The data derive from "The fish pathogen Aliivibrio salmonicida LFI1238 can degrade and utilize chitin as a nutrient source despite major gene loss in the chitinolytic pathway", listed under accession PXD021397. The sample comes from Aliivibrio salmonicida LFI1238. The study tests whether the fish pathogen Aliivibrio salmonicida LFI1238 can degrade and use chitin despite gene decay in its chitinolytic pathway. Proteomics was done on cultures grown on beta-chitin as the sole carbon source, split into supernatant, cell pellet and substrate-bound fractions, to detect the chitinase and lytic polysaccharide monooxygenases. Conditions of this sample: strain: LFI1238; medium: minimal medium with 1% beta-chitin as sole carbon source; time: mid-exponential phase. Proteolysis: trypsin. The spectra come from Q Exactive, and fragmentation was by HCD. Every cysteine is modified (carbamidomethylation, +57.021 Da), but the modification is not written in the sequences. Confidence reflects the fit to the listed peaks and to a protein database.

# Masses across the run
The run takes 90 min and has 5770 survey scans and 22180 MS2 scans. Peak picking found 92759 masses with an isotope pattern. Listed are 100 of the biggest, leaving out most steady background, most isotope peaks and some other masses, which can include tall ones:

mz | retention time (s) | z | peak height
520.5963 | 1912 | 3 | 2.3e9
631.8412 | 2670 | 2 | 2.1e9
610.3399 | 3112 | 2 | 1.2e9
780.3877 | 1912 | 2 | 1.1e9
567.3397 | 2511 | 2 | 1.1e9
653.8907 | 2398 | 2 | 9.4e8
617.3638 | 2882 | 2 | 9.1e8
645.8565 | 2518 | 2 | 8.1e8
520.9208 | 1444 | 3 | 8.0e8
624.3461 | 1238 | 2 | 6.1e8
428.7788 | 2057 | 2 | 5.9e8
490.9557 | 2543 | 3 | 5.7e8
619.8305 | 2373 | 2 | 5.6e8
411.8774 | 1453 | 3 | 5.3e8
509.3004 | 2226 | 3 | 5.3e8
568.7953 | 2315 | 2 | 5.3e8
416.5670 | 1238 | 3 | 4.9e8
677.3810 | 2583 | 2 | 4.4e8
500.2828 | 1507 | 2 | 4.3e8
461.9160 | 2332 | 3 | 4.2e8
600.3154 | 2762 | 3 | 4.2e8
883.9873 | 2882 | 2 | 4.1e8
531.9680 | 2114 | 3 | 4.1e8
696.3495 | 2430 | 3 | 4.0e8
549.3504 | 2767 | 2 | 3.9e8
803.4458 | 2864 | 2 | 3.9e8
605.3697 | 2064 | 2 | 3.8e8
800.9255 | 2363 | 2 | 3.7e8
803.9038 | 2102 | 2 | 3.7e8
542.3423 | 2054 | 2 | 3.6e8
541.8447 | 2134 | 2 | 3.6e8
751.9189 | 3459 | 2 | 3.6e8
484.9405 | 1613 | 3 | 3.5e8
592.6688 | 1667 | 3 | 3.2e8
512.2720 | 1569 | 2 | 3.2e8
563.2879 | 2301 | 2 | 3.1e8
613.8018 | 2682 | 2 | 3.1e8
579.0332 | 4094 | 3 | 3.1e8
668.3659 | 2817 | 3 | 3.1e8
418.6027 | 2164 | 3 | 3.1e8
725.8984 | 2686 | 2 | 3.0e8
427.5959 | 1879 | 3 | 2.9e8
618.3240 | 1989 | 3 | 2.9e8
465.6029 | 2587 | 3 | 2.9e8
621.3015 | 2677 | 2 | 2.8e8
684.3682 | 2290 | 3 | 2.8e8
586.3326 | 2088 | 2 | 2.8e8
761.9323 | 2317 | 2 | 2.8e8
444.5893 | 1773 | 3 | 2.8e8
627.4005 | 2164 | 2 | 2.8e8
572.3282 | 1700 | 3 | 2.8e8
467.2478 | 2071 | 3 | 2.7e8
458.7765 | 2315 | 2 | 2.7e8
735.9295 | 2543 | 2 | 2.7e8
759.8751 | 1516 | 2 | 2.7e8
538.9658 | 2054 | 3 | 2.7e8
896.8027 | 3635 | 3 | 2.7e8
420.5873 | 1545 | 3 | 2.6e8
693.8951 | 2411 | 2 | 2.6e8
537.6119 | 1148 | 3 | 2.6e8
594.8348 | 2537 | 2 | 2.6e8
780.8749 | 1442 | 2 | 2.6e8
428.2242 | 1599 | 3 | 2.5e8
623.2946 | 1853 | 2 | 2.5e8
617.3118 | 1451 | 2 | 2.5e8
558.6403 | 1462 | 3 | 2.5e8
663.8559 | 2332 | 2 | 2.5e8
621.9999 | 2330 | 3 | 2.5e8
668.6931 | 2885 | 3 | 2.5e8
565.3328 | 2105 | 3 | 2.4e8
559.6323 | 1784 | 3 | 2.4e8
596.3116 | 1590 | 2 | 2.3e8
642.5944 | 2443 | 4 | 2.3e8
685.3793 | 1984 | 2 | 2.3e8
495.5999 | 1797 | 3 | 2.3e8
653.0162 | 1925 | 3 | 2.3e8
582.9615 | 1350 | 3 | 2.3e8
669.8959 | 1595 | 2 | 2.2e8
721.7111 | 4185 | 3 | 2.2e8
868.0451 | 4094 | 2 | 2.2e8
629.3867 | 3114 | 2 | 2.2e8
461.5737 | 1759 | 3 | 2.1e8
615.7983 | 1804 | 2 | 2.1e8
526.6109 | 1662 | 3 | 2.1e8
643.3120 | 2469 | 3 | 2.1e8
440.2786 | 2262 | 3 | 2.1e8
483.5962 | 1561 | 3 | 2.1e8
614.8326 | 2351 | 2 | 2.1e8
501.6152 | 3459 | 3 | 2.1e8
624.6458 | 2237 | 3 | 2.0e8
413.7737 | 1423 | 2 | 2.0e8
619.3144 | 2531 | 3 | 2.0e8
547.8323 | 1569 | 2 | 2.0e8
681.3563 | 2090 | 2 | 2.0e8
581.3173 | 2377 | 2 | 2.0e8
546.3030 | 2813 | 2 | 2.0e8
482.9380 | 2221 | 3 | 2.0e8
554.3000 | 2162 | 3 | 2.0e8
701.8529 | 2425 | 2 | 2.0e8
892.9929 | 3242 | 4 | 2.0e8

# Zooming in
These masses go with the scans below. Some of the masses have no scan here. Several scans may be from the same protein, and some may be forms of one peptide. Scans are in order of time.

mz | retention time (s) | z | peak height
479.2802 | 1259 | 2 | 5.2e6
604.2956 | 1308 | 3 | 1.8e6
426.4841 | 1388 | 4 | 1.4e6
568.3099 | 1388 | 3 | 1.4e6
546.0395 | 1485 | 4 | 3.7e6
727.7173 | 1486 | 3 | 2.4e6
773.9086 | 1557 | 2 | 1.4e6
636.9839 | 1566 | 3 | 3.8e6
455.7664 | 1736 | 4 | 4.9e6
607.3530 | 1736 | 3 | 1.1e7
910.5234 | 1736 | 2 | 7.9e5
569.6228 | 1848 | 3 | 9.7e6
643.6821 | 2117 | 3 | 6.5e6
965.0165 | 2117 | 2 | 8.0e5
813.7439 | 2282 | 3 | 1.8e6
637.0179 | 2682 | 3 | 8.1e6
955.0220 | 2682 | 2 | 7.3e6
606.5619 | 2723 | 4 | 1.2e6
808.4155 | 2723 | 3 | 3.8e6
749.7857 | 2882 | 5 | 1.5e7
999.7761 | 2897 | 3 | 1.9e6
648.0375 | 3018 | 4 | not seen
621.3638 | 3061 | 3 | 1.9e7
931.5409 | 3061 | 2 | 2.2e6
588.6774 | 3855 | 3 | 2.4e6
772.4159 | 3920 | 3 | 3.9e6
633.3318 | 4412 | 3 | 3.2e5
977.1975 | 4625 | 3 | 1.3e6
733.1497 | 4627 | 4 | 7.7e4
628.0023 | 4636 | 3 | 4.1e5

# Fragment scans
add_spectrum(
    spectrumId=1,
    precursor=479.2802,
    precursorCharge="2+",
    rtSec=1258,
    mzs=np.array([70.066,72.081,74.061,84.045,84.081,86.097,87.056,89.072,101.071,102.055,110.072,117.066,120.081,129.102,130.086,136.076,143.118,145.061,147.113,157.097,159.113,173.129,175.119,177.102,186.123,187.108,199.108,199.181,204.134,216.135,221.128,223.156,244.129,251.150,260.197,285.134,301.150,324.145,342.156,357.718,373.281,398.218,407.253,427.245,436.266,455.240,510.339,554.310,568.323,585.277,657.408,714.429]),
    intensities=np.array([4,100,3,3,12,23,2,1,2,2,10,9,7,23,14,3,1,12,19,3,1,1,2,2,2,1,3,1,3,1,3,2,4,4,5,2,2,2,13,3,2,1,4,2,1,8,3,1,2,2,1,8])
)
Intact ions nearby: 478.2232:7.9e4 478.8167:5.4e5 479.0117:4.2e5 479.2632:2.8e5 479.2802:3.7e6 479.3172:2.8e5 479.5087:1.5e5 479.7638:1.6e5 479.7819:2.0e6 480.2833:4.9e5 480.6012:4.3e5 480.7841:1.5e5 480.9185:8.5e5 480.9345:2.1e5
Top hit: SGVGFHIIK (prob. 99%)
From: Chaperone SurA (surA, B6EL50)
Fragment assignments: 147.113 y1 | 260.197 y2 | 373.281 y3 | 510.339 y4 | 657.408 y5 | 714.429 y6 | 357.718 y6²⁺ | 407.253 y7²⁺ | 145.061 b2 | 244.129 b3 | 301.150 b4 | 585.277 b6 | 129.102 y1-H2O | 130.086 y1-NH3 | 427.245 y8-NH3²⁺ | 117.066 a2 | 216.135 a3 | 157.097 int(GV) | 223.156 int(HI-CO) | 251.150 int(HI) | 285.134 int(FH) | 342.156 int(GFH) | 398.218 int(FHI) | 455.240 int(GFHI) | 72.081 immonium V | 84.081 immonium K-NH3 | 86.097 immonium L/I | 110.072 immonium H | 120.081 immonium F

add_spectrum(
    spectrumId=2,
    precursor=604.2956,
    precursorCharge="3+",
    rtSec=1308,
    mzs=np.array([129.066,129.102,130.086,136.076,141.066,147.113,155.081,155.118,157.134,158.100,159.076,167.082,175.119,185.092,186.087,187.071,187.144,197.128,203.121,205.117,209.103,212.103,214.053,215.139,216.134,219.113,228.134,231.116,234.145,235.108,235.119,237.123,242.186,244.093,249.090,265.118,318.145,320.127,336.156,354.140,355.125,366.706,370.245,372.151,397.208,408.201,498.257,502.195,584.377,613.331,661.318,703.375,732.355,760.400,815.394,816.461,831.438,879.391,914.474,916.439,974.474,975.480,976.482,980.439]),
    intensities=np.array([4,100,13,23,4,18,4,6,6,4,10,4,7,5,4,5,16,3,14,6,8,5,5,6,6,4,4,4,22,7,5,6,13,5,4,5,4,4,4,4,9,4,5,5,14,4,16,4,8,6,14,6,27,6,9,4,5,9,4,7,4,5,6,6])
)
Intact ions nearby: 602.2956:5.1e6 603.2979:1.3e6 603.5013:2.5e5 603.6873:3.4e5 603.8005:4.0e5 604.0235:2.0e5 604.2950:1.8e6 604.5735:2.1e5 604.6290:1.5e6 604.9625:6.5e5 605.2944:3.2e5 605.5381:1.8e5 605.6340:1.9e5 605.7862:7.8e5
Top hit: LKQGADFATM(ox)AYTYSK (prob. 99%)
From: Chaperone SurA (surA, B6EL50)
Fragment assignments: 147.113 y1 | 234.145 y2 | 397.208 y3 | 498.257 y4 | 661.318 y5 | 732.355 y6 | 879.391 y7 | 980.439 y8 | 242.186 b2 | 370.245 b3 | 613.331 b6 | 760.400 b7 | 831.438 b8 | 129.102 y1-H2O | 130.086 y1-NH3 | 216.134 y2-H2O | 815.394 y7-CH4SO | 916.439 y8-CH4SO | 914.474 b9-H2O | 244.093 int(GAD) | 318.145 int(AYT-H2O) | 320.127 int(ATM(ox)) | 336.156 int(AYT) | 372.151 int(QGAD) | 136.076 immonium Y

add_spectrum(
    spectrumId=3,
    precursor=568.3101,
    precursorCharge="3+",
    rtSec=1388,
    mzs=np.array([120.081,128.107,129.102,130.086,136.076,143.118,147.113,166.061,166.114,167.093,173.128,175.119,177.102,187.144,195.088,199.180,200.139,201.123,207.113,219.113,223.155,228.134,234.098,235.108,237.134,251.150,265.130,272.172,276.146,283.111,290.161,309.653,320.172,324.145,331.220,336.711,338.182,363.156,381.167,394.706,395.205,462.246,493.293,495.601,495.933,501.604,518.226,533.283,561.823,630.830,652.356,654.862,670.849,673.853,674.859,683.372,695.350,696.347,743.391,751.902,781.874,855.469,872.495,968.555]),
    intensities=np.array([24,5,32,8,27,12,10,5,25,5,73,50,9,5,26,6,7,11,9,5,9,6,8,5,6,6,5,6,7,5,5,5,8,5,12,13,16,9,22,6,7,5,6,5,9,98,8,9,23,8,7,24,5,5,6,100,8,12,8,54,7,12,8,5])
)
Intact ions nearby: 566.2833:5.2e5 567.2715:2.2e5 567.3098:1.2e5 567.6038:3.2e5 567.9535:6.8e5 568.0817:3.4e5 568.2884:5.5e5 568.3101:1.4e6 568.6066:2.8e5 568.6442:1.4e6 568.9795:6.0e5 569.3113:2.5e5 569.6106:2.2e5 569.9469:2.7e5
Top hit: TVHGWHIAEVLERR (prob. 99%)
From: Chaperone SurA (surA, B6EL50)
Fragment assignments: 175.119 y1 | 331.220 y2 | 166.114 y2²⁺ | 336.711 y5²⁺ | 872.495 y7 | 493.293 y8²⁺ | 561.823 y9²⁺ | 654.862 y10²⁺ | 683.372 y11²⁺ | 751.902 y12²⁺ | 501.604 y12³⁺ | 201.123 b2 | 338.182 b3 | 395.205 b4 | 855.469 y7-NH3 | 968.555 y8-NH3 | 674.859 y11-NH3²⁺ | 743.391 y12-NH3²⁺ | 320.172 b3-H2O | 173.128 a2 | 167.093 int(HG-CO) | 195.088 int(HG) | 223.155 int(HI-CO) | 237.134 int(VH) | 251.150 int(HI) | 324.145 int(WH) | 381.167 int(HGW) | 518.226 int(HGWH)

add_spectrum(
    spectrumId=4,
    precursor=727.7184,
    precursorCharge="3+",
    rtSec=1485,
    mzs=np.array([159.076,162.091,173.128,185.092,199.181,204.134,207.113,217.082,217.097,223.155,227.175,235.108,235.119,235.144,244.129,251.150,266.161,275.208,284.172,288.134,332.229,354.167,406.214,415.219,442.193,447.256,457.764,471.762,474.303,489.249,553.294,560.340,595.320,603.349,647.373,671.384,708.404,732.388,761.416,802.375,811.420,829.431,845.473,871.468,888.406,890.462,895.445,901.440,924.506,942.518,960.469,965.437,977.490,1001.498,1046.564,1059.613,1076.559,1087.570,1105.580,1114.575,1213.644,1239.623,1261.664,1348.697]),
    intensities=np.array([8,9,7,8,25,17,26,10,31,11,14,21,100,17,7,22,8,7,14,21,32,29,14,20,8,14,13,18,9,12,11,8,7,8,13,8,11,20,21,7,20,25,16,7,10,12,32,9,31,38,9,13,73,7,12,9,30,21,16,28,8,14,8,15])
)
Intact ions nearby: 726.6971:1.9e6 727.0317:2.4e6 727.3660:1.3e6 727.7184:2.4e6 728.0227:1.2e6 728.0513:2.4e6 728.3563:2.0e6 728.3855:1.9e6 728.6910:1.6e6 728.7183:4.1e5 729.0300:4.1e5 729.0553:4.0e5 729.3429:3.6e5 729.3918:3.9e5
Top hit: HPHLSLSGLYVSENSLDKGK (prob. 99%)
From: N-acetyl-gamma-glutamyl-phosphate reductase (argC, B6EMN6)
Fragment assignments: 204.134 y2 | 332.229 y3 | 447.256 y4 | 560.340 y5 | 647.373 y6 | 761.416 y7 | 890.462 y8 | 977.490 y9 | 489.249 y9²⁺ | 1076.559 y10 | 1239.623 y11 | 235.119 b2 | 829.431 b8 | 415.219 b8²⁺ | 942.518 b9 | 471.762 b9²⁺ | 1105.580 b10 | 553.294 b10²⁺ | 960.469 y9-NH3 | 354.167 b3-H2O | 811.420 b8-H2O | 406.214 b8-H2O²⁺ | 924.506 b9-H2O | 1087.570 b10-H2O | 217.082 int(SE) | 223.155 int(HL-CO) | 244.129 int(DK) | 251.150 int(HL)
Another precursor seems to contribute: FSASPSEQSSDTLIEEAQKK/3 at m/z 728.02, with 235.108 b2 | 275.208 y2 | 474.303 y4 | 603.349 y5 | 732.388 y6 | 845.473 y7 | 1261.664 y11 | 1348.697 y12

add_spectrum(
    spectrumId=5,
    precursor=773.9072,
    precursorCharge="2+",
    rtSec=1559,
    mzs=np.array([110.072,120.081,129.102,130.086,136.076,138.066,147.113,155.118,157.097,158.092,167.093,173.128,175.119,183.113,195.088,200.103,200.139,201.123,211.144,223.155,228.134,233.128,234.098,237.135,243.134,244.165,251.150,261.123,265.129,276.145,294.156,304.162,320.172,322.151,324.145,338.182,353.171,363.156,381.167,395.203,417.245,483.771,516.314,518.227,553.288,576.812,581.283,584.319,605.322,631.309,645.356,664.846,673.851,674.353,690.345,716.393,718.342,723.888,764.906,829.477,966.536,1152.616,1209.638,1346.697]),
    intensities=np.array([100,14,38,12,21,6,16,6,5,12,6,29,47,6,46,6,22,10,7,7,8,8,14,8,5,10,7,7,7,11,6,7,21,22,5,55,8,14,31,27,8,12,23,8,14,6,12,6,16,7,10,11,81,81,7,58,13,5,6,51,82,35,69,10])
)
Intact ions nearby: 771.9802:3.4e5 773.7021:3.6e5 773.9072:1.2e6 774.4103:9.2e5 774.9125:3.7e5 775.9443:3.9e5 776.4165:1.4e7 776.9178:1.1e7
Against scan 3, the neutral mass is about 156.11 Da lighter. The peaks in common include that scan's b2, b3, b4 and y1. Shifted by that mass, divided by the ion's charge: scan 3's y7 to 716.393 (y6 here), y9²⁺ to 483.771 (y8²⁺ here), y10²⁺ to 576.812 (y9²⁺ here), y11²⁺ to 605.322 (y10²⁺ here), y12²⁺ to 673.851 (y11²⁺ here).
Top hit: TVHGWHIAEVLER (prob. 99%)
From: Chaperone SurA (surA, B6EL50)
Fragment assignments: 175.119 y1 | 304.162 y2 | 417.245 y3 | 516.314 y4 | 645.356 y5 | 716.393 y6 | 829.477 y7 | 966.536 y8 | 483.771 y8²⁺ | 1152.616 y9 | 576.812 y9²⁺ | 1209.638 y10 | 605.322 y10²⁺ | 1346.697 y11 | 673.851 y11²⁺ | 201.123 b2 | 338.182 b3 | 395.203 b4 | 581.283 b5 | 718.342 b6 | 158.092 y1-NH3 | 664.846 y11-H2O²⁺ | 183.113 b2-H2O | 320.172 b3-H2O | 173.128 a2 | 553.288 a5 | 690.345 a6 | 764.906 precursor-H2O²⁺ | 167.093 int(HG-CO) | 195.088 int(HG) | 223.155 int(HI-CO) | 237.135 int(VH) | 243.134 int(LE) | 251.150 int(HI) | 294.156 int(VHG) | 324.145 int(WH) | 381.167 int(HGW) | 518.227 int(HGWH) | 110.072 immonium H | 674.353 y11²⁺ isotope

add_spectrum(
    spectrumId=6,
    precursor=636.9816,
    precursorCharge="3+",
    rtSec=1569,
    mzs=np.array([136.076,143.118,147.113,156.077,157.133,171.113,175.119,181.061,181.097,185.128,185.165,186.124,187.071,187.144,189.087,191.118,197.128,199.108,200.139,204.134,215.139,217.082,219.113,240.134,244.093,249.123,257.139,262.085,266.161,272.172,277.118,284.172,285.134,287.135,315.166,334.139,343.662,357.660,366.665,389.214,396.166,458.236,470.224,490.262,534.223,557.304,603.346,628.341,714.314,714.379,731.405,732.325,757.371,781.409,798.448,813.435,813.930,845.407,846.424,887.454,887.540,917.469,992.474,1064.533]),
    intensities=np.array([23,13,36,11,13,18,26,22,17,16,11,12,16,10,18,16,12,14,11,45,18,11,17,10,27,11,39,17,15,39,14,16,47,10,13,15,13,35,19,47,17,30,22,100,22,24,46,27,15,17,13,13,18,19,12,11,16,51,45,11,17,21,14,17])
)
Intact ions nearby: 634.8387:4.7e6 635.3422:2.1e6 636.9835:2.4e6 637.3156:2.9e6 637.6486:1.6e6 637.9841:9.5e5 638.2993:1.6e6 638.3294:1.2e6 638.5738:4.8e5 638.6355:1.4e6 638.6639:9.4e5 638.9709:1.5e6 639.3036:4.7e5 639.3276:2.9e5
Top hit: KEEM(ox)PTIFADQITGQGK (prob. 99%)
From: Chaperone SurA (surA, B6EL50)
Fragment assignments: 147.113 y1 | 204.134 y2 | 389.214 y4 | 490.262 y5 | 603.346 y6 | 731.405 y7 | 846.424 y8 | 917.469 y9 | 1064.533 y10 | 534.223 b4 | 732.325 b6 | 366.665 b6²⁺ | 845.407 b7 | 992.474 b8 | 186.124 y2-H2O | 315.166 y3-NH3 | 714.379 y7-NH3 | 240.134 b2-H2O | 470.224 b4-CH4SO | 714.314 b6-H2O | 357.660 b6-H2O²⁺ | 781.409 b7-CH4SO | 171.113 int(PT-CO) | 181.097 int(PT-H2O) | 187.071 int(AD) | 187.144 int(TI-CO) | 191.118 int(FA-CO) | 197.128 int(TI-H2O) | 199.108 int(PT) | 215.139 int(TI) | 219.113 int(FA) | 244.093 int(DQ) | 287.135 int(TGQ) | 334.139 int(FAD)

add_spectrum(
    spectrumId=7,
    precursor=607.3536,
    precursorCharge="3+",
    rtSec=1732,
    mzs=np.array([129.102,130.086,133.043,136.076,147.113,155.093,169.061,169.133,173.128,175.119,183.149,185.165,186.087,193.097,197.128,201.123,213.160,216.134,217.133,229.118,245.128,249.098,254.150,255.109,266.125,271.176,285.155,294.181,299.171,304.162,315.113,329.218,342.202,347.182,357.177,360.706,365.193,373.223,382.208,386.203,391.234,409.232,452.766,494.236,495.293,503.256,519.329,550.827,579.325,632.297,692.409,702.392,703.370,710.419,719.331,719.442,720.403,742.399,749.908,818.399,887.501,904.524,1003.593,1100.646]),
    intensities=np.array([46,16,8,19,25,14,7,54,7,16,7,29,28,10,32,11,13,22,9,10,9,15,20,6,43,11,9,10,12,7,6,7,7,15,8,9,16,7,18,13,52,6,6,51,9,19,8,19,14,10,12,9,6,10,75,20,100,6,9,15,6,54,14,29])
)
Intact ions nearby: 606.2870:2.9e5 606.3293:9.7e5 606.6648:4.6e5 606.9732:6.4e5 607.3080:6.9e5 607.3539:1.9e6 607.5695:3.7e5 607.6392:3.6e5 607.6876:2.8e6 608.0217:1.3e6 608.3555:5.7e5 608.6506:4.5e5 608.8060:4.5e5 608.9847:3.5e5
Top hit: HQVEILPVGQISKPFK (prob. 99%)
From: Chaperone SurA (surA, B6EL50)
Fragment assignments: 147.113 y1 | 294.181 y2 | 391.234 y3 | 519.329 y4 | 719.442 y6 | 904.524 y8 | 452.766 y8²⁺ | 1003.593 y9 | 1100.646 y10 | 550.827 y10²⁺ | 266.125 b2 | 365.193 b3 | 494.236 b4 | 304.162 b5²⁺ | 720.403 b6 | 360.706 b6²⁺ | 409.232 b7²⁺ | 129.102 y1-H2O | 130.086 y1-NH3 | 373.223 y3-H2O | 887.501 y8-NH3 | 249.098 b2-NH3 | 347.182 b3-H2O | 702.392 b6-H2O | 703.370 b6-NH3 | 692.409 a6 | 169.133 int(PV-CO) | 173.128 int(IS-CO) | 186.087 int(GQ) | 197.128 int(PV) | 201.123 int(IS) | 216.134 int(SK) | 217.133 int(PF-CO) | 229.118 int(VE) | 245.128 int(PF) | 254.150 int(PVG) | 285.155 int(VGQ) | 299.171 int(GQI) | 329.218 int(ISK) | 342.202 int(VEI) | 357.177 int(QVE) | 382.208 int(PVGQ) | 386.203 int(GQIS) | 495.293 int(PVGQI)
Another precursor seems to contribute: VLCATALGNTVSEAQER/3 at m/z 606.97, with 175.119 y1 | 213.160 b2 | 503.256 y4 | 632.297 y5 | 719.331 y6 | 818.399 y7

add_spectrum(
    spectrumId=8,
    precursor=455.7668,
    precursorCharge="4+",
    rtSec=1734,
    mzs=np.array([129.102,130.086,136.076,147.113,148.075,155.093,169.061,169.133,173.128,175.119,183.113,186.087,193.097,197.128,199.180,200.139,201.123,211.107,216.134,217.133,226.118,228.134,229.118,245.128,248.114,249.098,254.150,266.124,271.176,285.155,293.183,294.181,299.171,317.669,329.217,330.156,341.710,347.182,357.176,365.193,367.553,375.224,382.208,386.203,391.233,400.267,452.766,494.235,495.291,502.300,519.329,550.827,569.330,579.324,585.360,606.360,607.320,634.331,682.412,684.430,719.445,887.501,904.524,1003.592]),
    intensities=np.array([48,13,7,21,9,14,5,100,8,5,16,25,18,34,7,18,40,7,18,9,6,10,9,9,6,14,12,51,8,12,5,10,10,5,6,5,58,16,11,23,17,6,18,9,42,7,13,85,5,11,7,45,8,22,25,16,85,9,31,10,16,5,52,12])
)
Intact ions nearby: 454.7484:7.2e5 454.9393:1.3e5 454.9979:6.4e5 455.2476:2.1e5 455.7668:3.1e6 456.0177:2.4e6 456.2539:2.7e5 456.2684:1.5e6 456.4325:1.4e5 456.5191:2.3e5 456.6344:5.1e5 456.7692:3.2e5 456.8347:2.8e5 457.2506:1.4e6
Same neutral mass as scan 7, in a different charge state and at about the same time. Recurring here: scan 7's y2, y3, y4, y6, y8, y8²⁺, y9 and y10²⁺.
Top hit: HQVEILPVGQISKPFK (prob. 99%)
From: Chaperone SurA (surA, B6EL50)
Fragment assignments: 147.113 y1 | 294.181 y2 | 391.233 y3 | 519.329 y4 | 606.360 y5 | 719.445 y6 | 904.524 y8 | 452.766 y8²⁺ | 1003.592 y9 | 502.300 y9²⁺ | 550.827 y10²⁺ | 367.553 y10³⁺ | 266.124 b2 | 365.193 b3 | 494.235 b4 | 607.320 b5 | 129.102 y1-H2O | 130.086 y1-NH3 | 887.501 y8-NH3 | 248.114 b2-H2O | 249.098 b2-NH3 | 347.182 b3-H2O | 579.324 a5 | 169.133 int(PV-CO) | 173.128 int(IS-CO) | 183.113 int(IS-H2O) | 186.087 int(GQ) | 197.128 int(PV) | 200.139 int(QV-CO) | 201.123 int(IS) | 211.107 int(VE-H2O) | 216.134 int(SK) | 217.133 int(PF-CO) | 228.134 int(QV) | 229.118 int(VE) | 245.128 int(PF) | 254.150 int(PVG) | 285.155 int(VGQ) | 299.171 int(GQI) | 329.217 int(ISK) | 357.176 int(QVE) | 382.208 int(PVGQ) | 386.203 int(GQIS) | 495.291 int(PVGQI)

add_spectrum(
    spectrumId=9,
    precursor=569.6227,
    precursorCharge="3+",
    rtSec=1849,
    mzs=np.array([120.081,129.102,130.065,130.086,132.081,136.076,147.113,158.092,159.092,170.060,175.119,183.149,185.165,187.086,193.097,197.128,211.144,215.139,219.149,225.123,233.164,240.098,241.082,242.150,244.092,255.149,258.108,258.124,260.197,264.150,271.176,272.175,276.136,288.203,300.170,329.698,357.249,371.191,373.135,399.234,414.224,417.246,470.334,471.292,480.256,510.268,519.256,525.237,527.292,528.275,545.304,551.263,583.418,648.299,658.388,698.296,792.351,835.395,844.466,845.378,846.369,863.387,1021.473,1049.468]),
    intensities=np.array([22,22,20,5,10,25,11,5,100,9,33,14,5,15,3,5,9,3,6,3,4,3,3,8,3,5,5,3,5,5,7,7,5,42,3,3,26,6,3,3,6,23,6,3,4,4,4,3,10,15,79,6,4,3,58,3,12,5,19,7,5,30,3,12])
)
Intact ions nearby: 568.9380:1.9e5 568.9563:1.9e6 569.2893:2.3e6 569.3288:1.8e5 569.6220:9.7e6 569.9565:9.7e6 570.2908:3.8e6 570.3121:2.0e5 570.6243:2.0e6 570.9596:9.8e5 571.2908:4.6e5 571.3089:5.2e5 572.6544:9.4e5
Top hit: KFNEESGAWLQEIR (prob. 99%)
From: Chaperone SurA (surA, B6EL50)
Fragment assignments: 175.119 y1 | 288.203 y2 | 417.246 y3 | 545.304 y4 | 658.388 y5 | 329.698 y5²⁺ | 844.466 y6 | 519.256 b4 | 648.299 b5 | 792.351 b7 | 863.387 b8 | 1049.468 b9 | 525.237 b9²⁺ | 158.092 y1-NH3 | 271.176 y2-NH3 | 399.234 y3-H2O | 527.292 y4-H2O | 528.275 y4-NH3 | 264.150 y4-H2O²⁺ | 414.224 y6-NH3²⁺ | 845.378 b8-H2O | 846.369 b8-NH3 | 835.395 a8 | 1021.473 a9 | 240.098 int(QE-H2O) | 242.150 int(LQ) | 244.092 int(NE) | 258.108 int(QE) | 258.124 int(AW) | 272.175 int(WL-CO) | 300.170 int(WL) | 371.191 int(LQE) | 373.135 int(NEE) | 120.081 immonium F | 159.092 immonium W

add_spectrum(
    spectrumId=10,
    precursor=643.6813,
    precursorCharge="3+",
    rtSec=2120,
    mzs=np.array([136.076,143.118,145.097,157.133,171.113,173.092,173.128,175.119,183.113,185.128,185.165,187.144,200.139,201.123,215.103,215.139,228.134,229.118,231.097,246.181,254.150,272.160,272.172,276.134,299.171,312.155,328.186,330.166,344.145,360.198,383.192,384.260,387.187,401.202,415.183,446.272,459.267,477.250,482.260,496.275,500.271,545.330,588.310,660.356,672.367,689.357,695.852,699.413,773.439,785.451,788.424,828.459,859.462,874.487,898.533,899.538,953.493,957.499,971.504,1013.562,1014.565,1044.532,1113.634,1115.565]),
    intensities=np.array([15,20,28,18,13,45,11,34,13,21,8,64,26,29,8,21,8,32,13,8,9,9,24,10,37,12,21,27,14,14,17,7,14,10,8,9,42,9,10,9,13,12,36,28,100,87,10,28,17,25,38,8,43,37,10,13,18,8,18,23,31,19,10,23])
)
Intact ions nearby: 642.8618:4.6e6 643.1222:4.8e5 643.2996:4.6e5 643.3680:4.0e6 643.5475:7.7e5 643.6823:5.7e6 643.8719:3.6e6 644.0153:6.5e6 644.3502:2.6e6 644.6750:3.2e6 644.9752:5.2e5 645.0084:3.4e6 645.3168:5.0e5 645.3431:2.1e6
Top hit: IDDVKGLETVAVTEVNAR (prob. 99%)
From: Chaperone SurA (surA, B6EL50)
Fragment assignments: 175.119 y1 | 360.198 y3 | 459.267 y4 | 588.310 y5 | 689.357 y6 | 788.424 y7 | 859.462 y8 | 229.118 b2 | 344.145 b3 | 971.504 b9 | 953.493 b9-H2O | 477.250 b9-H2O²⁺ | 201.123 a2 | 254.150 int(TVA-H2O) | 272.160 int(TVA) | 312.155 int(ETV-H2O) | 330.166 int(ETV) | 401.202 int(GLET)

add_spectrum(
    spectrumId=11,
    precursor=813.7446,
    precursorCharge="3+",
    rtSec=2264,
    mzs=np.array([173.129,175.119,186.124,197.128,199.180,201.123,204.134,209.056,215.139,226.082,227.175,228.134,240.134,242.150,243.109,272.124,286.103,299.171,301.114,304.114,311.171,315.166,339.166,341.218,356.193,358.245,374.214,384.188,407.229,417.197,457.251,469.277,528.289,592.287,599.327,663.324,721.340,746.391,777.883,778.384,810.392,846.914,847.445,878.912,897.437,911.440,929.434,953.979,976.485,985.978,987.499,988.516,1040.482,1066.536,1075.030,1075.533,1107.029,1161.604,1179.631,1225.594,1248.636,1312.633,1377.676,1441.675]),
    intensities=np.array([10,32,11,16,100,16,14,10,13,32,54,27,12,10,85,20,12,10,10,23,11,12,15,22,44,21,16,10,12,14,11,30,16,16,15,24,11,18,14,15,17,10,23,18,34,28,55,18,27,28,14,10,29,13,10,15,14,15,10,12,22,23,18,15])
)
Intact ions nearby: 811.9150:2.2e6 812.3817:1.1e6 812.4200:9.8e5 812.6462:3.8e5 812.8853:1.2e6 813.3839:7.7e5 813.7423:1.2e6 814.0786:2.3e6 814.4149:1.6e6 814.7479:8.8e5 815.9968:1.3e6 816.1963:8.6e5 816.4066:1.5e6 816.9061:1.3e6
Top hit: LLNQITSDIESGKETFAAM(ox)AQR (prob. 99%)
From: Chaperone SurA (surA, B6EL50)
Fragment assignments: 175.119 y1 | 374.214 y3 | 592.287 y5 | 663.324 y6 | 810.392 y7 | 911.440 y8 | 1040.482 y9 | 1225.594 y11 | 1312.633 y12 | 1441.675 y13 | 721.340 y13²⁺ | 777.883 y14²⁺ | 878.912 y16²⁺ | 929.434 y17²⁺ | 985.978 y18²⁺ | 1107.029 y20²⁺ | 227.175 b2 | 341.218 b3 | 469.277 b4 | 457.251 y4-CH4SO | 528.289 y5-CH4SO | 599.327 y6-CH4SO | 746.391 y7-CH4SO | 847.445 y8-CH4SO | 976.485 y9-CH4SO | 1161.604 y11-CH4SO | 1248.636 y12-CH4SO | 1377.676 y13-CH4SO | 846.914 y16-CH4SO²⁺ | 897.437 y17-CH4SO²⁺ | 953.979 y18-CH4SO²⁺ | 1075.030 y20-CH4SO²⁺ | 199.180 a2 | 186.124 int(GK) | 197.128 int(IT-H2O) | 215.139 int(IT) | 228.134 int(LN) | 242.150 int(QI) | 243.109 int(NQ) | 286.103 int(TSD-H2O) | 304.114 int(TSD) | 315.166 int(GKE) | 356.193 int(LNQ) | 417.197 int(ITSD) | 778.384 y14²⁺ isotope | 1075.533 y20-CH4SO²⁺ isotope

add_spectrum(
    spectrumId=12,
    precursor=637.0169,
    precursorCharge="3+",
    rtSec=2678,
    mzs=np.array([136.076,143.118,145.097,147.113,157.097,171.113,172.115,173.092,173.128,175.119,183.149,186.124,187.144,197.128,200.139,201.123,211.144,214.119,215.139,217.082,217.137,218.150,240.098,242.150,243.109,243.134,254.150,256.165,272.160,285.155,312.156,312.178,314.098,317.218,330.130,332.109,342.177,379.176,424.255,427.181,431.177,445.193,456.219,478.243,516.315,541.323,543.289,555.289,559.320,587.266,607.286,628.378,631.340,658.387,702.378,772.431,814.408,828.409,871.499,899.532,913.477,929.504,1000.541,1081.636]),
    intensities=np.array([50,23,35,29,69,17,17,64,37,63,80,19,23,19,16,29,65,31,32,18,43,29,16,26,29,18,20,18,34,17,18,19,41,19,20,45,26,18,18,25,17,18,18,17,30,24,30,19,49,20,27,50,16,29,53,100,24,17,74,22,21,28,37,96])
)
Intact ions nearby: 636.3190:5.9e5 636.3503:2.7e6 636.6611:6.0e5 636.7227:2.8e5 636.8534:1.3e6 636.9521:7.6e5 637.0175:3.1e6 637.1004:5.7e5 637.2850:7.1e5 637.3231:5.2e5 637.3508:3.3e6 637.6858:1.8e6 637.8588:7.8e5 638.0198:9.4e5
Top hit: GVVDDTLQPLVNVNQVAK (prob. 99%)
From: N-acetyl-gamma-glutamyl-phosphate reductase (argC, B6EMN6)
Fragment assignments: 147.113 y1 | 218.150 y2 | 317.218 y3 | 559.320 y5 | 658.387 y6 | 772.431 y7 | 871.499 y8 | 1081.636 y10 | 541.323 y10²⁺ | 157.097 b2 | 256.165 b3 | 587.266 b6 | 828.409 b8 | 200.139 y2-H2O | 201.123 y2-NH3 | 631.340 precursor-NH3³⁺ | 314.098 int(DDT-H2O) | 330.130 int(VDD) | 332.109 int(DDT) | 342.177 int(VNQ) | 424.255 int(PLVN) | 431.177 int(VDDT) | 445.193 int(DDTL) | 456.219 int(NVNQ)

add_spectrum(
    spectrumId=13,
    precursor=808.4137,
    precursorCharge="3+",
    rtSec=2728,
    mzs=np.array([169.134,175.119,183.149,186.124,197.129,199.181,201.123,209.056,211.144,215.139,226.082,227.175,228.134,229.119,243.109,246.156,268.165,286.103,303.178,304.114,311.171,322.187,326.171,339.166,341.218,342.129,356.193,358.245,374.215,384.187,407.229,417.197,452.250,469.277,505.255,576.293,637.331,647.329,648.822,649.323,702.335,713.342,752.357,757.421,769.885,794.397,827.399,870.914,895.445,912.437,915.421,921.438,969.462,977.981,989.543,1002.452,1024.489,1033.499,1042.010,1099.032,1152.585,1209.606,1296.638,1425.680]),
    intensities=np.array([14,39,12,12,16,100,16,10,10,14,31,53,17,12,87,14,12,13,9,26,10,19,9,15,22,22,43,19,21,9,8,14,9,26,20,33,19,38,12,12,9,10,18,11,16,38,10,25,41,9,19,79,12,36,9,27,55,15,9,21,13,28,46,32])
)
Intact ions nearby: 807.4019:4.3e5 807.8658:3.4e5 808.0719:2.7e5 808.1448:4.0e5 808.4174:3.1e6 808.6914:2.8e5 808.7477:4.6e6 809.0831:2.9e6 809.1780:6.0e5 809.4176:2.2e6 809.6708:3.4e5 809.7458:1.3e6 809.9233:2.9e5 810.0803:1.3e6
Relative to scan 11, the neutral mass is about 15.99 Da lighter. Recurring here: that scan's b2, b3, b4, y1 and y3. Shifted by that mass: that scan's y5 to 576.293, y6 to 647.329, y7 to 794.397, y8 to 895.445, y9 to 1024.489.
Top hit: LLNQITSDIESGKETFAAMAQR (prob. 99%)
From: Chaperone SurA (surA, B6EL50)
Fragment assignments: 175.119 y1 | 303.178 y2 | 374.215 y3 | 505.255 y4 | 576.293 y5 | 647.329 y6 | 794.397 y7 | 895.445 y8 | 1024.489 y9 | 1152.585 y10 | 1209.606 y11 | 1296.638 y12 | 648.822 y12²⁺ | 1425.680 y13 | 713.342 y13²⁺ | 769.885 y14²⁺ | 827.399 y15²⁺ | 870.914 y16²⁺ | 921.438 y17²⁺ | 977.981 y18²⁺ | 1042.010 y19²⁺ | 1099.032 y20²⁺ | 227.175 b2 | 341.218 b3 | 469.277 b4 | 912.437 y17-H2O²⁺ | 969.462 y18-NH3²⁺ | 1033.499 y19-NH3²⁺ | 452.250 b4-NH3 | 199.181 a2 | 186.124 int(GK) | 197.129 int(IT-H2O) | 201.123 int(DI-CO) | 215.139 int(IT) | 228.134 int(LN) | 229.119 int(DI) | 243.109 int(NQ) | 286.103 int(TSD-H2O) | 304.114 int(TSD) | 356.193 int(LNQ) | 417.197 int(ITSD) | 649.323 y12²⁺ isotope

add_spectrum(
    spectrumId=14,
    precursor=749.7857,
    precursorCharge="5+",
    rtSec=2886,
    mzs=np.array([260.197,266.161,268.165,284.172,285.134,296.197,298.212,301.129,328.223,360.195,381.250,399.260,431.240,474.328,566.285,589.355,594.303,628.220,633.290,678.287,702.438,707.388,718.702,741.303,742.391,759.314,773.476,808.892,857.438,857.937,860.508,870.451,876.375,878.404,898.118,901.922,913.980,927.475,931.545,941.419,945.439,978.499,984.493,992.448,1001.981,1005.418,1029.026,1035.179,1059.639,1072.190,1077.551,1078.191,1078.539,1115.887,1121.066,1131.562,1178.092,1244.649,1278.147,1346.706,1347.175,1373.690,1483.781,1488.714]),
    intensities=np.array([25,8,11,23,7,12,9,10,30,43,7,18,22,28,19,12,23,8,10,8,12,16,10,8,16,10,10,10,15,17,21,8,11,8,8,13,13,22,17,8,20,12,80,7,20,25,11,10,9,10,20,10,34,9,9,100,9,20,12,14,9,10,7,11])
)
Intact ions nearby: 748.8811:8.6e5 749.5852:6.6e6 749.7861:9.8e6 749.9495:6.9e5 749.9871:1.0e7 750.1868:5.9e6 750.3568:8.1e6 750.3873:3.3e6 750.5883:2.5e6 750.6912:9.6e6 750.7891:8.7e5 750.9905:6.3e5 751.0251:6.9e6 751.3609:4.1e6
Top hit: unassigned
Some peaks fit a peptide that may have been co-isolated: M(ox)VLSGEGADEIFGGYLYFHK/3 at m/z 750.36, with 284.172 y2 | 360.195 b3 | 431.240 y3 | 594.303 y4 | 633.290 b6 | 707.388 y5 | 870.451 y6 | 876.375 b9 | 927.475 y7 | 984.493 y8 | 1005.418 b10 | 1131.562 y9 | 1244.649 y10 | 1373.690 y11 | 1488.714 y12

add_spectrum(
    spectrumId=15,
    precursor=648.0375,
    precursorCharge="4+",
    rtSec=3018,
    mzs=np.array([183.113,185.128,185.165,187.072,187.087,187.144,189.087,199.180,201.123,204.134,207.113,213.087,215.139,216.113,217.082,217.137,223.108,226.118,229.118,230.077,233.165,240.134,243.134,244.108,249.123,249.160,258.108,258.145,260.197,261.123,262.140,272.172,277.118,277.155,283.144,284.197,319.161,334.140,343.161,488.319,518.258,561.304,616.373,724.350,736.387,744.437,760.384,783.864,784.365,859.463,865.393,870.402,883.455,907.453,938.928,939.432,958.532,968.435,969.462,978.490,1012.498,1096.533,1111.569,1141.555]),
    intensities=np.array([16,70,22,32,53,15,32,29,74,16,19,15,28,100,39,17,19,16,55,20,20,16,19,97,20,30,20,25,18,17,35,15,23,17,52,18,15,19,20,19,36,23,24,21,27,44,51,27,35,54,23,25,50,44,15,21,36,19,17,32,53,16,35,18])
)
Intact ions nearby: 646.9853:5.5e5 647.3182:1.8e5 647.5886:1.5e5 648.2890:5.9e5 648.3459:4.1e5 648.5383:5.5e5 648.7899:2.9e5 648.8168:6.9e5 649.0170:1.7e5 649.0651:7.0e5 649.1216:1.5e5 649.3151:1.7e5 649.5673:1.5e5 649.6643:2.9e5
Top hit: EGFYSEFYGFEHKYEDWLDK (prob. 90%)
From: N-acetyl-gamma-glutamyl-phosphate reductase (argC, B6EMN6)
Fragment assignments: 262.140 y2 | 561.304 y4 | 968.435 y7 | 1096.533 y8 | 783.864 y12²⁺ | 865.393 y13²⁺ | 938.928 y14²⁺ | 187.072 b2 | 334.140 b3 | 784.365 y12²⁺ isotope | 939.432 y14²⁺ isotope

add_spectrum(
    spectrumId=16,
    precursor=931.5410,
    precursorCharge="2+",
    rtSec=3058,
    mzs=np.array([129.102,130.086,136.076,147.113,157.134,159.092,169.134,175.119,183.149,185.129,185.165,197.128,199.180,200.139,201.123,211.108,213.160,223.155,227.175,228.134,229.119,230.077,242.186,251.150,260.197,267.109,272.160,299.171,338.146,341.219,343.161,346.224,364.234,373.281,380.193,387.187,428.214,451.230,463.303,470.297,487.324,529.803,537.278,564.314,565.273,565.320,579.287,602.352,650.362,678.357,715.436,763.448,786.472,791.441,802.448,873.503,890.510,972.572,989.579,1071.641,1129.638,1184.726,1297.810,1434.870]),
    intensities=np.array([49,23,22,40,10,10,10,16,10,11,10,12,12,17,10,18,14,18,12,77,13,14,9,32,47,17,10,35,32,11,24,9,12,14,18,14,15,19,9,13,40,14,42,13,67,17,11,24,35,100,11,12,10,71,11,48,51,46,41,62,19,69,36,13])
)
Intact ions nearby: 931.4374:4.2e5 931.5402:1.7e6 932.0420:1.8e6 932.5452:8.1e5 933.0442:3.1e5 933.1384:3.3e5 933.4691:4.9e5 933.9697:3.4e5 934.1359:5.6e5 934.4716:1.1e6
Top hit: VQAEHLIVVSAIDNLLK (prob. 99%)
From: N-acetyl-gamma-glutamyl-phosphate reductase (argC, B6EMN6)
Fragment assignments: 147.113 y1 | 260.197 y2 | 373.281 y3 | 487.324 y4 | 602.352 y5 | 715.436 y6 | 786.472 y7 | 873.503 y8 | 972.572 y9 | 1071.641 y10 | 1184.726 y11 | 1297.810 y12 | 1434.870 y13 | 228.134 b2 | 299.171 b3 | 428.214 b4 | 565.273 b5 | 678.357 b6 | 791.441 b7 | 890.510 b8 | 989.579 b9 | 129.102 y1-H2O | 130.086 y1-NH3 | 242.186 y2-H2O | 470.297 y4-NH3 | 211.108 b2-NH3 | 529.803 b10-H2O²⁺ | 1129.638 b11-H2O | 565.320 b11-H2O²⁺ | 200.139 a2 | 537.278 a5 | 650.362 a6 | 763.448 a7 | 157.134 int(AI-CO) | 185.129 int(AI) | 185.165 int(IV-CO) | 199.180 int(LI-CO) | 201.123 int(ID-CO) | 213.160 int(IV) | 223.155 int(HL-CO) | 227.175 int(LI) | 229.119 int(ID) | 230.077 int(DN) | 251.150 int(HL) | 267.109 int(EH) | 272.160 int(SAI) | 338.146 int(AEH) | 341.219 int(NLL) | 343.161 int(IDN) | 364.234 int(HLI) | 380.193 int(EHL) | 387.187 int(SAID) | 451.230 int(AEHL) | 463.303 int(HLIV)

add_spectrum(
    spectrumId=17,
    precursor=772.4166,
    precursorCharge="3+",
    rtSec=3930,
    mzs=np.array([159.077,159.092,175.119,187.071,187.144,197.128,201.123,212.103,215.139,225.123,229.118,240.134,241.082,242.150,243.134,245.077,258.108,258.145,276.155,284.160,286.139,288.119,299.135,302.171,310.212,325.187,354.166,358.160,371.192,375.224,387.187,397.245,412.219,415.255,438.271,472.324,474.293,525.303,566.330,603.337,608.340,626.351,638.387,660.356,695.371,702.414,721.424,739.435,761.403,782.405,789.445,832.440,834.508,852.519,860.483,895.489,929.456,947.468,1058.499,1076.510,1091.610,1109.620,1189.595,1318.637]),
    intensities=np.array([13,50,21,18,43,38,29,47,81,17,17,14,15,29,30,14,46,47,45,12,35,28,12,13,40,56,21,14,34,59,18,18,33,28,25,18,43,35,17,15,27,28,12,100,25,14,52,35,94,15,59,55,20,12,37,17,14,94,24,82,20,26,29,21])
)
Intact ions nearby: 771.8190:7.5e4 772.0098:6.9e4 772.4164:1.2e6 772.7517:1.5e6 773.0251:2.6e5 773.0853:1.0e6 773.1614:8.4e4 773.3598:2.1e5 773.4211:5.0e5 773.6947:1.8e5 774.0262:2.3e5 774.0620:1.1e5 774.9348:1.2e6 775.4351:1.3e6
Top hit: not identified

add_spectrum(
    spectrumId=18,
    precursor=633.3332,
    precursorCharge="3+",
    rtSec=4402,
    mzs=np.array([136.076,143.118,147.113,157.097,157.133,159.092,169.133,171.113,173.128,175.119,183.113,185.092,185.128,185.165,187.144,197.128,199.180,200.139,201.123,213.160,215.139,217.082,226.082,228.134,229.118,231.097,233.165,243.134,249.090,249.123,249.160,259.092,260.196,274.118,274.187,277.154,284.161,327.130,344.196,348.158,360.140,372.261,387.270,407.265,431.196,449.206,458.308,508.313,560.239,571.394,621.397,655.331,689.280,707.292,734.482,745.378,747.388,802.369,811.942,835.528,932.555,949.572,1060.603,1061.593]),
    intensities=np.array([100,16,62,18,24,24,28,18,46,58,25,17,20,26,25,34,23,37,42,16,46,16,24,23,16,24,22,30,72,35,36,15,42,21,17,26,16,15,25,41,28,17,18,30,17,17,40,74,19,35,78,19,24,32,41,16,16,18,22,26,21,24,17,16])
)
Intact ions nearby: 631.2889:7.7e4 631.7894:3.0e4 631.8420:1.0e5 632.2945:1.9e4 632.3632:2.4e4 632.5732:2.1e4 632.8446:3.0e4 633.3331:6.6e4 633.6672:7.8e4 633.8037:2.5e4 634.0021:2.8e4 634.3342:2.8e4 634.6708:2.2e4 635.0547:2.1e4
Top hit: M(ox)TVTEEIENTLLTFIK (prob. 99%)
From: Metal dependent phosphohydrolase (VSAL_I1513, B6EL98)
Fragment assignments: 147.113 y1 | 260.196 y2 | 407.265 y3 | 508.313 y4 | 621.397 y5 | 734.482 y6 | 835.528 y7 | 949.572 y8 | 249.090 b2 | 348.158 b3 | 449.206 b4 | 707.292 b6 | 1060.603 y9-H2O | 1061.593 y9-NH3 | 185.092 b2-CH4SO | 284.161 b3-CH4SO | 431.196 b4-H2O | 560.239 b5-H2O | 689.280 b6-H2O | 802.369 b7-H2O | 360.140 int(TEE)

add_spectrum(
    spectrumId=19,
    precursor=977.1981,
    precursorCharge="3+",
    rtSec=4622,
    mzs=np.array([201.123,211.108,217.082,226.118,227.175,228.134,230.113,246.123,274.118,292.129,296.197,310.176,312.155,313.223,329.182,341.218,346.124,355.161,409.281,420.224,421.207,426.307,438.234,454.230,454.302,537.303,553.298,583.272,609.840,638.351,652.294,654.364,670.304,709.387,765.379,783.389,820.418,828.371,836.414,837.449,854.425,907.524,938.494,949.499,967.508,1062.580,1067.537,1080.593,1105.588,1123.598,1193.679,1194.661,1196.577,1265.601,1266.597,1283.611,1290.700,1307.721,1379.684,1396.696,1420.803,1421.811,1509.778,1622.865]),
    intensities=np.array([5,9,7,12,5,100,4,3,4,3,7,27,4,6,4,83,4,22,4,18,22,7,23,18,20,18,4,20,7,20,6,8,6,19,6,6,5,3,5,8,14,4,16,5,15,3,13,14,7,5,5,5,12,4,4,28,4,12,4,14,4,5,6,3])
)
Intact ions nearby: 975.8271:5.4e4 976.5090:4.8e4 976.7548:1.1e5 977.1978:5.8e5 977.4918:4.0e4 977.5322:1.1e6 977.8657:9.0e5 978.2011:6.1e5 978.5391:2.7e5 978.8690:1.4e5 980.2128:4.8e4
Top hit: INILPQEVESLALLLSEETQATVQYK (prob. 99%)
From: Chaperone SurA (surA, B6EL50)
Fragment assignments: 310.176 y2 | 438.234 y3 | 537.303 y4 | 638.351 y5 | 709.387 y6 | 837.449 y7 | 938.494 y8 | 1067.537 y9 | 1196.577 y10 | 1283.611 y11 | 1396.696 y12 | 1509.778 y13 | 1622.865 y14 | 228.134 b2 | 341.218 b3 | 454.302 b4 | 907.524 b8 | 1123.598 b10 | 1307.721 b12 | 1420.803 b13 | 420.224 y3-H2O | 421.207 y3-NH3 | 820.418 y7-NH3 | 1265.601 y11-H2O | 211.108 b2-NH3 | 1105.588 b10-H2O | 1290.700 b12-NH3 | 313.223 a3 | 426.307 a4 | 201.123 int(SL) | 217.082 int(ES) | 226.118 int(PQ) | 227.175 int(IL) | 230.113 int(TQ) | 292.129 int(QY) | 329.182 int(TVQ) | 346.124 int(SEE) | 355.161 int(PQE) | 454.230 int(PQEV) | 583.272 int(PQEVE) | 670.304 int(PQEVES) | 1266.597 y11-H2O isotope | 1421.811 b13 isotope

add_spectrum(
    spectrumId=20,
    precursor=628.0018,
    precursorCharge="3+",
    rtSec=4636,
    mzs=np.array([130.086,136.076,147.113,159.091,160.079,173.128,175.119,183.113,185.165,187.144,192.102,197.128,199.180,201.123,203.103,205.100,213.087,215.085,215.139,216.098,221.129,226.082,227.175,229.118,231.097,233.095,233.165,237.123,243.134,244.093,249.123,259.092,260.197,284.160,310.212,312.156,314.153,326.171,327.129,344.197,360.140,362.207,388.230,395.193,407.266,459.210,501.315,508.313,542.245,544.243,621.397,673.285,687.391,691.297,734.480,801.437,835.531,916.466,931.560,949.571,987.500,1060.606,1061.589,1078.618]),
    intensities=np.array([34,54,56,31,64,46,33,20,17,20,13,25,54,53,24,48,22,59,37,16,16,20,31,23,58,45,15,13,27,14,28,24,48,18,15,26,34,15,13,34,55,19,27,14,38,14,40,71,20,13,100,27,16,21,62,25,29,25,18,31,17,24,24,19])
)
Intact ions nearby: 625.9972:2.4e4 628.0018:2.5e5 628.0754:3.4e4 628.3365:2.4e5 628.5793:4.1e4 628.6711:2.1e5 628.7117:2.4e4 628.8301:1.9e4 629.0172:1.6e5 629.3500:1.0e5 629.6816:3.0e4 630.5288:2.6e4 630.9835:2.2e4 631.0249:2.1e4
Compared with scan 18, the neutral mass is about 15.99 Da lighter. Shared peaks include that scan's y1, y2, y3, y4, y5, y6, y7 and y8. Shifted by that mass: that scan's b2 to 233.095, b6 to 691.297.
Top hit: MTVTEEIENTLLTFIK (prob. 99%)
From: Metal dependent phosphohydrolase (VSAL_I1513, B6EL98)
Fragment assignments: 147.113 y1 | 260.197 y2 | 407.266 y3 | 508.313 y4 | 621.397 y5 | 734.480 y6 | 835.531 y7 | 949.571 y8 | 1078.618 y9 | 233.095 b2 | 691.297 b6 | 130.086 y1-NH3 | 931.560 y8-H2O | 1060.606 y9-H2O | 1061.589 y9-NH3 | 215.085 b2-H2O | 314.153 b3-H2O | 544.243 b5-H2O | 673.285 b6-H2O | 205.100 a2 | 173.128 int(TV-CO) | 183.113 int(TV-H2O) | 187.144 int(TL-CO) | 197.128 int(TL-H2O) | 199.180 int(LL-CO) | 201.123 int(TV) | 203.103 int(TE-CO) | 213.087 int(TE-H2O) | 215.139 int(TL) | 216.098 int(NT) | 221.129 int(TF-CO) | 226.082 int(EN-H2O) | 227.175 int(LL) | 231.097 int(TE) | 243.134 int(EI) | 244.093 int(EN) | 249.123 int(TF) | 259.092 int(EE) | 344.197 int(LTF-H2O) | 360.140 int(TEE) | 362.207 int(LTF) | 459.210 int(VTEE)

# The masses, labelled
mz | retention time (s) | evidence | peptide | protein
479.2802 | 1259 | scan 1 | SGVGFHIIK | surA
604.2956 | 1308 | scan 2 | LKQGADFATM(ox)AYTYSK | surA
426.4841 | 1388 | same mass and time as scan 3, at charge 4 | TVHGWHIAEVLERR | surA
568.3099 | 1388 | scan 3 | TVHGWHIAEVLERR | surA
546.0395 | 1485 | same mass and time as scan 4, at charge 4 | HPHLSLSGLYVSENSLDKGK | argC
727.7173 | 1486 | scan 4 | HPHLSLSGLYVSENSLDKGK | argC
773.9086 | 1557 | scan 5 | TVHGWHIAEVLER | surA
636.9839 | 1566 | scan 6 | KEEM(ox)PTIFADQITGQGK | surA
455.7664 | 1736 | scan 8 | HQVEILPVGQISKPFK | surA
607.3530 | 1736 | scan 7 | HQVEILPVGQISKPFK | surA
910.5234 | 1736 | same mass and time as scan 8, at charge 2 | HQVEILPVGQISKPFK | surA
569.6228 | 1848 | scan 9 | KFNEESGAWLQEIR | surA
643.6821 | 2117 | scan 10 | IDDVKGLETVAVTEVNAR | surA
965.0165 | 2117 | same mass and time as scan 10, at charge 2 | IDDVKGLETVAVTEVNAR | surA
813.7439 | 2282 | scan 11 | LLNQITSDIESGKETFAAM(ox)AQR | surA
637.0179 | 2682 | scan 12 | GVVDDTLQPLVNVNQVAK | argC
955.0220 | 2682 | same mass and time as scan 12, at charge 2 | GVVDDTLQPLVNVNQVAK | argC
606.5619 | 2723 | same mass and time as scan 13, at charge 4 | LLNQITSDIESGKETFAAMAQR | surA
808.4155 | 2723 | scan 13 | LLNQITSDIESGKETFAAMAQR | surA
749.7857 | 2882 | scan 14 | unassigned | -
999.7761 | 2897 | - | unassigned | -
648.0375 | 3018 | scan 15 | EGFYSEFYGFEHKYEDWLDK | argC
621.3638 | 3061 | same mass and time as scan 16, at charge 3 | VQAEHLIVVSAIDNLLK | argC
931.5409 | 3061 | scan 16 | VQAEHLIVVSAIDNLLK | argC
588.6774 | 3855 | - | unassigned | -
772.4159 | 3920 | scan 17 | unassigned | -
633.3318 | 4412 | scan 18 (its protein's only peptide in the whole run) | M(ox)TVTEEIENTLLTFIK | Metal dependent phosphohydrolase (B6EL98) (rests on one peptide)
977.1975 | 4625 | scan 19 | INILPQEVESLALLLSEETQATVQYK | surA
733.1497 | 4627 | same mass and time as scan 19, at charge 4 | INILPQEVESLALLLSEETQATVQYK | surA
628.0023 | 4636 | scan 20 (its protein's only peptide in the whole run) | MTVTEEIENTLLTFIK | Metal dependent phosphohydrolase (B6EL98) (rests on one peptide)

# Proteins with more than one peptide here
- Scans 1, 2, 3, 5, 6, 7, 8, 9, 10, 11, 13 and 19: 10 peptides of Chaperone SurA (surA, B6EL50). These scans cover residues 152-177, 207-222, 237-253, 262-288, 306-327, 355-384 and 405-418 of its 436 residues.
- Scans 4, 12, 15 and 16: 4 peptides of N-acetyl-gamma-glutamyl-phosphate reductase (argC, B6EMN6). These scans cover residues 24-43, 54-71, 111-130 and 295-311 of its 334 residues.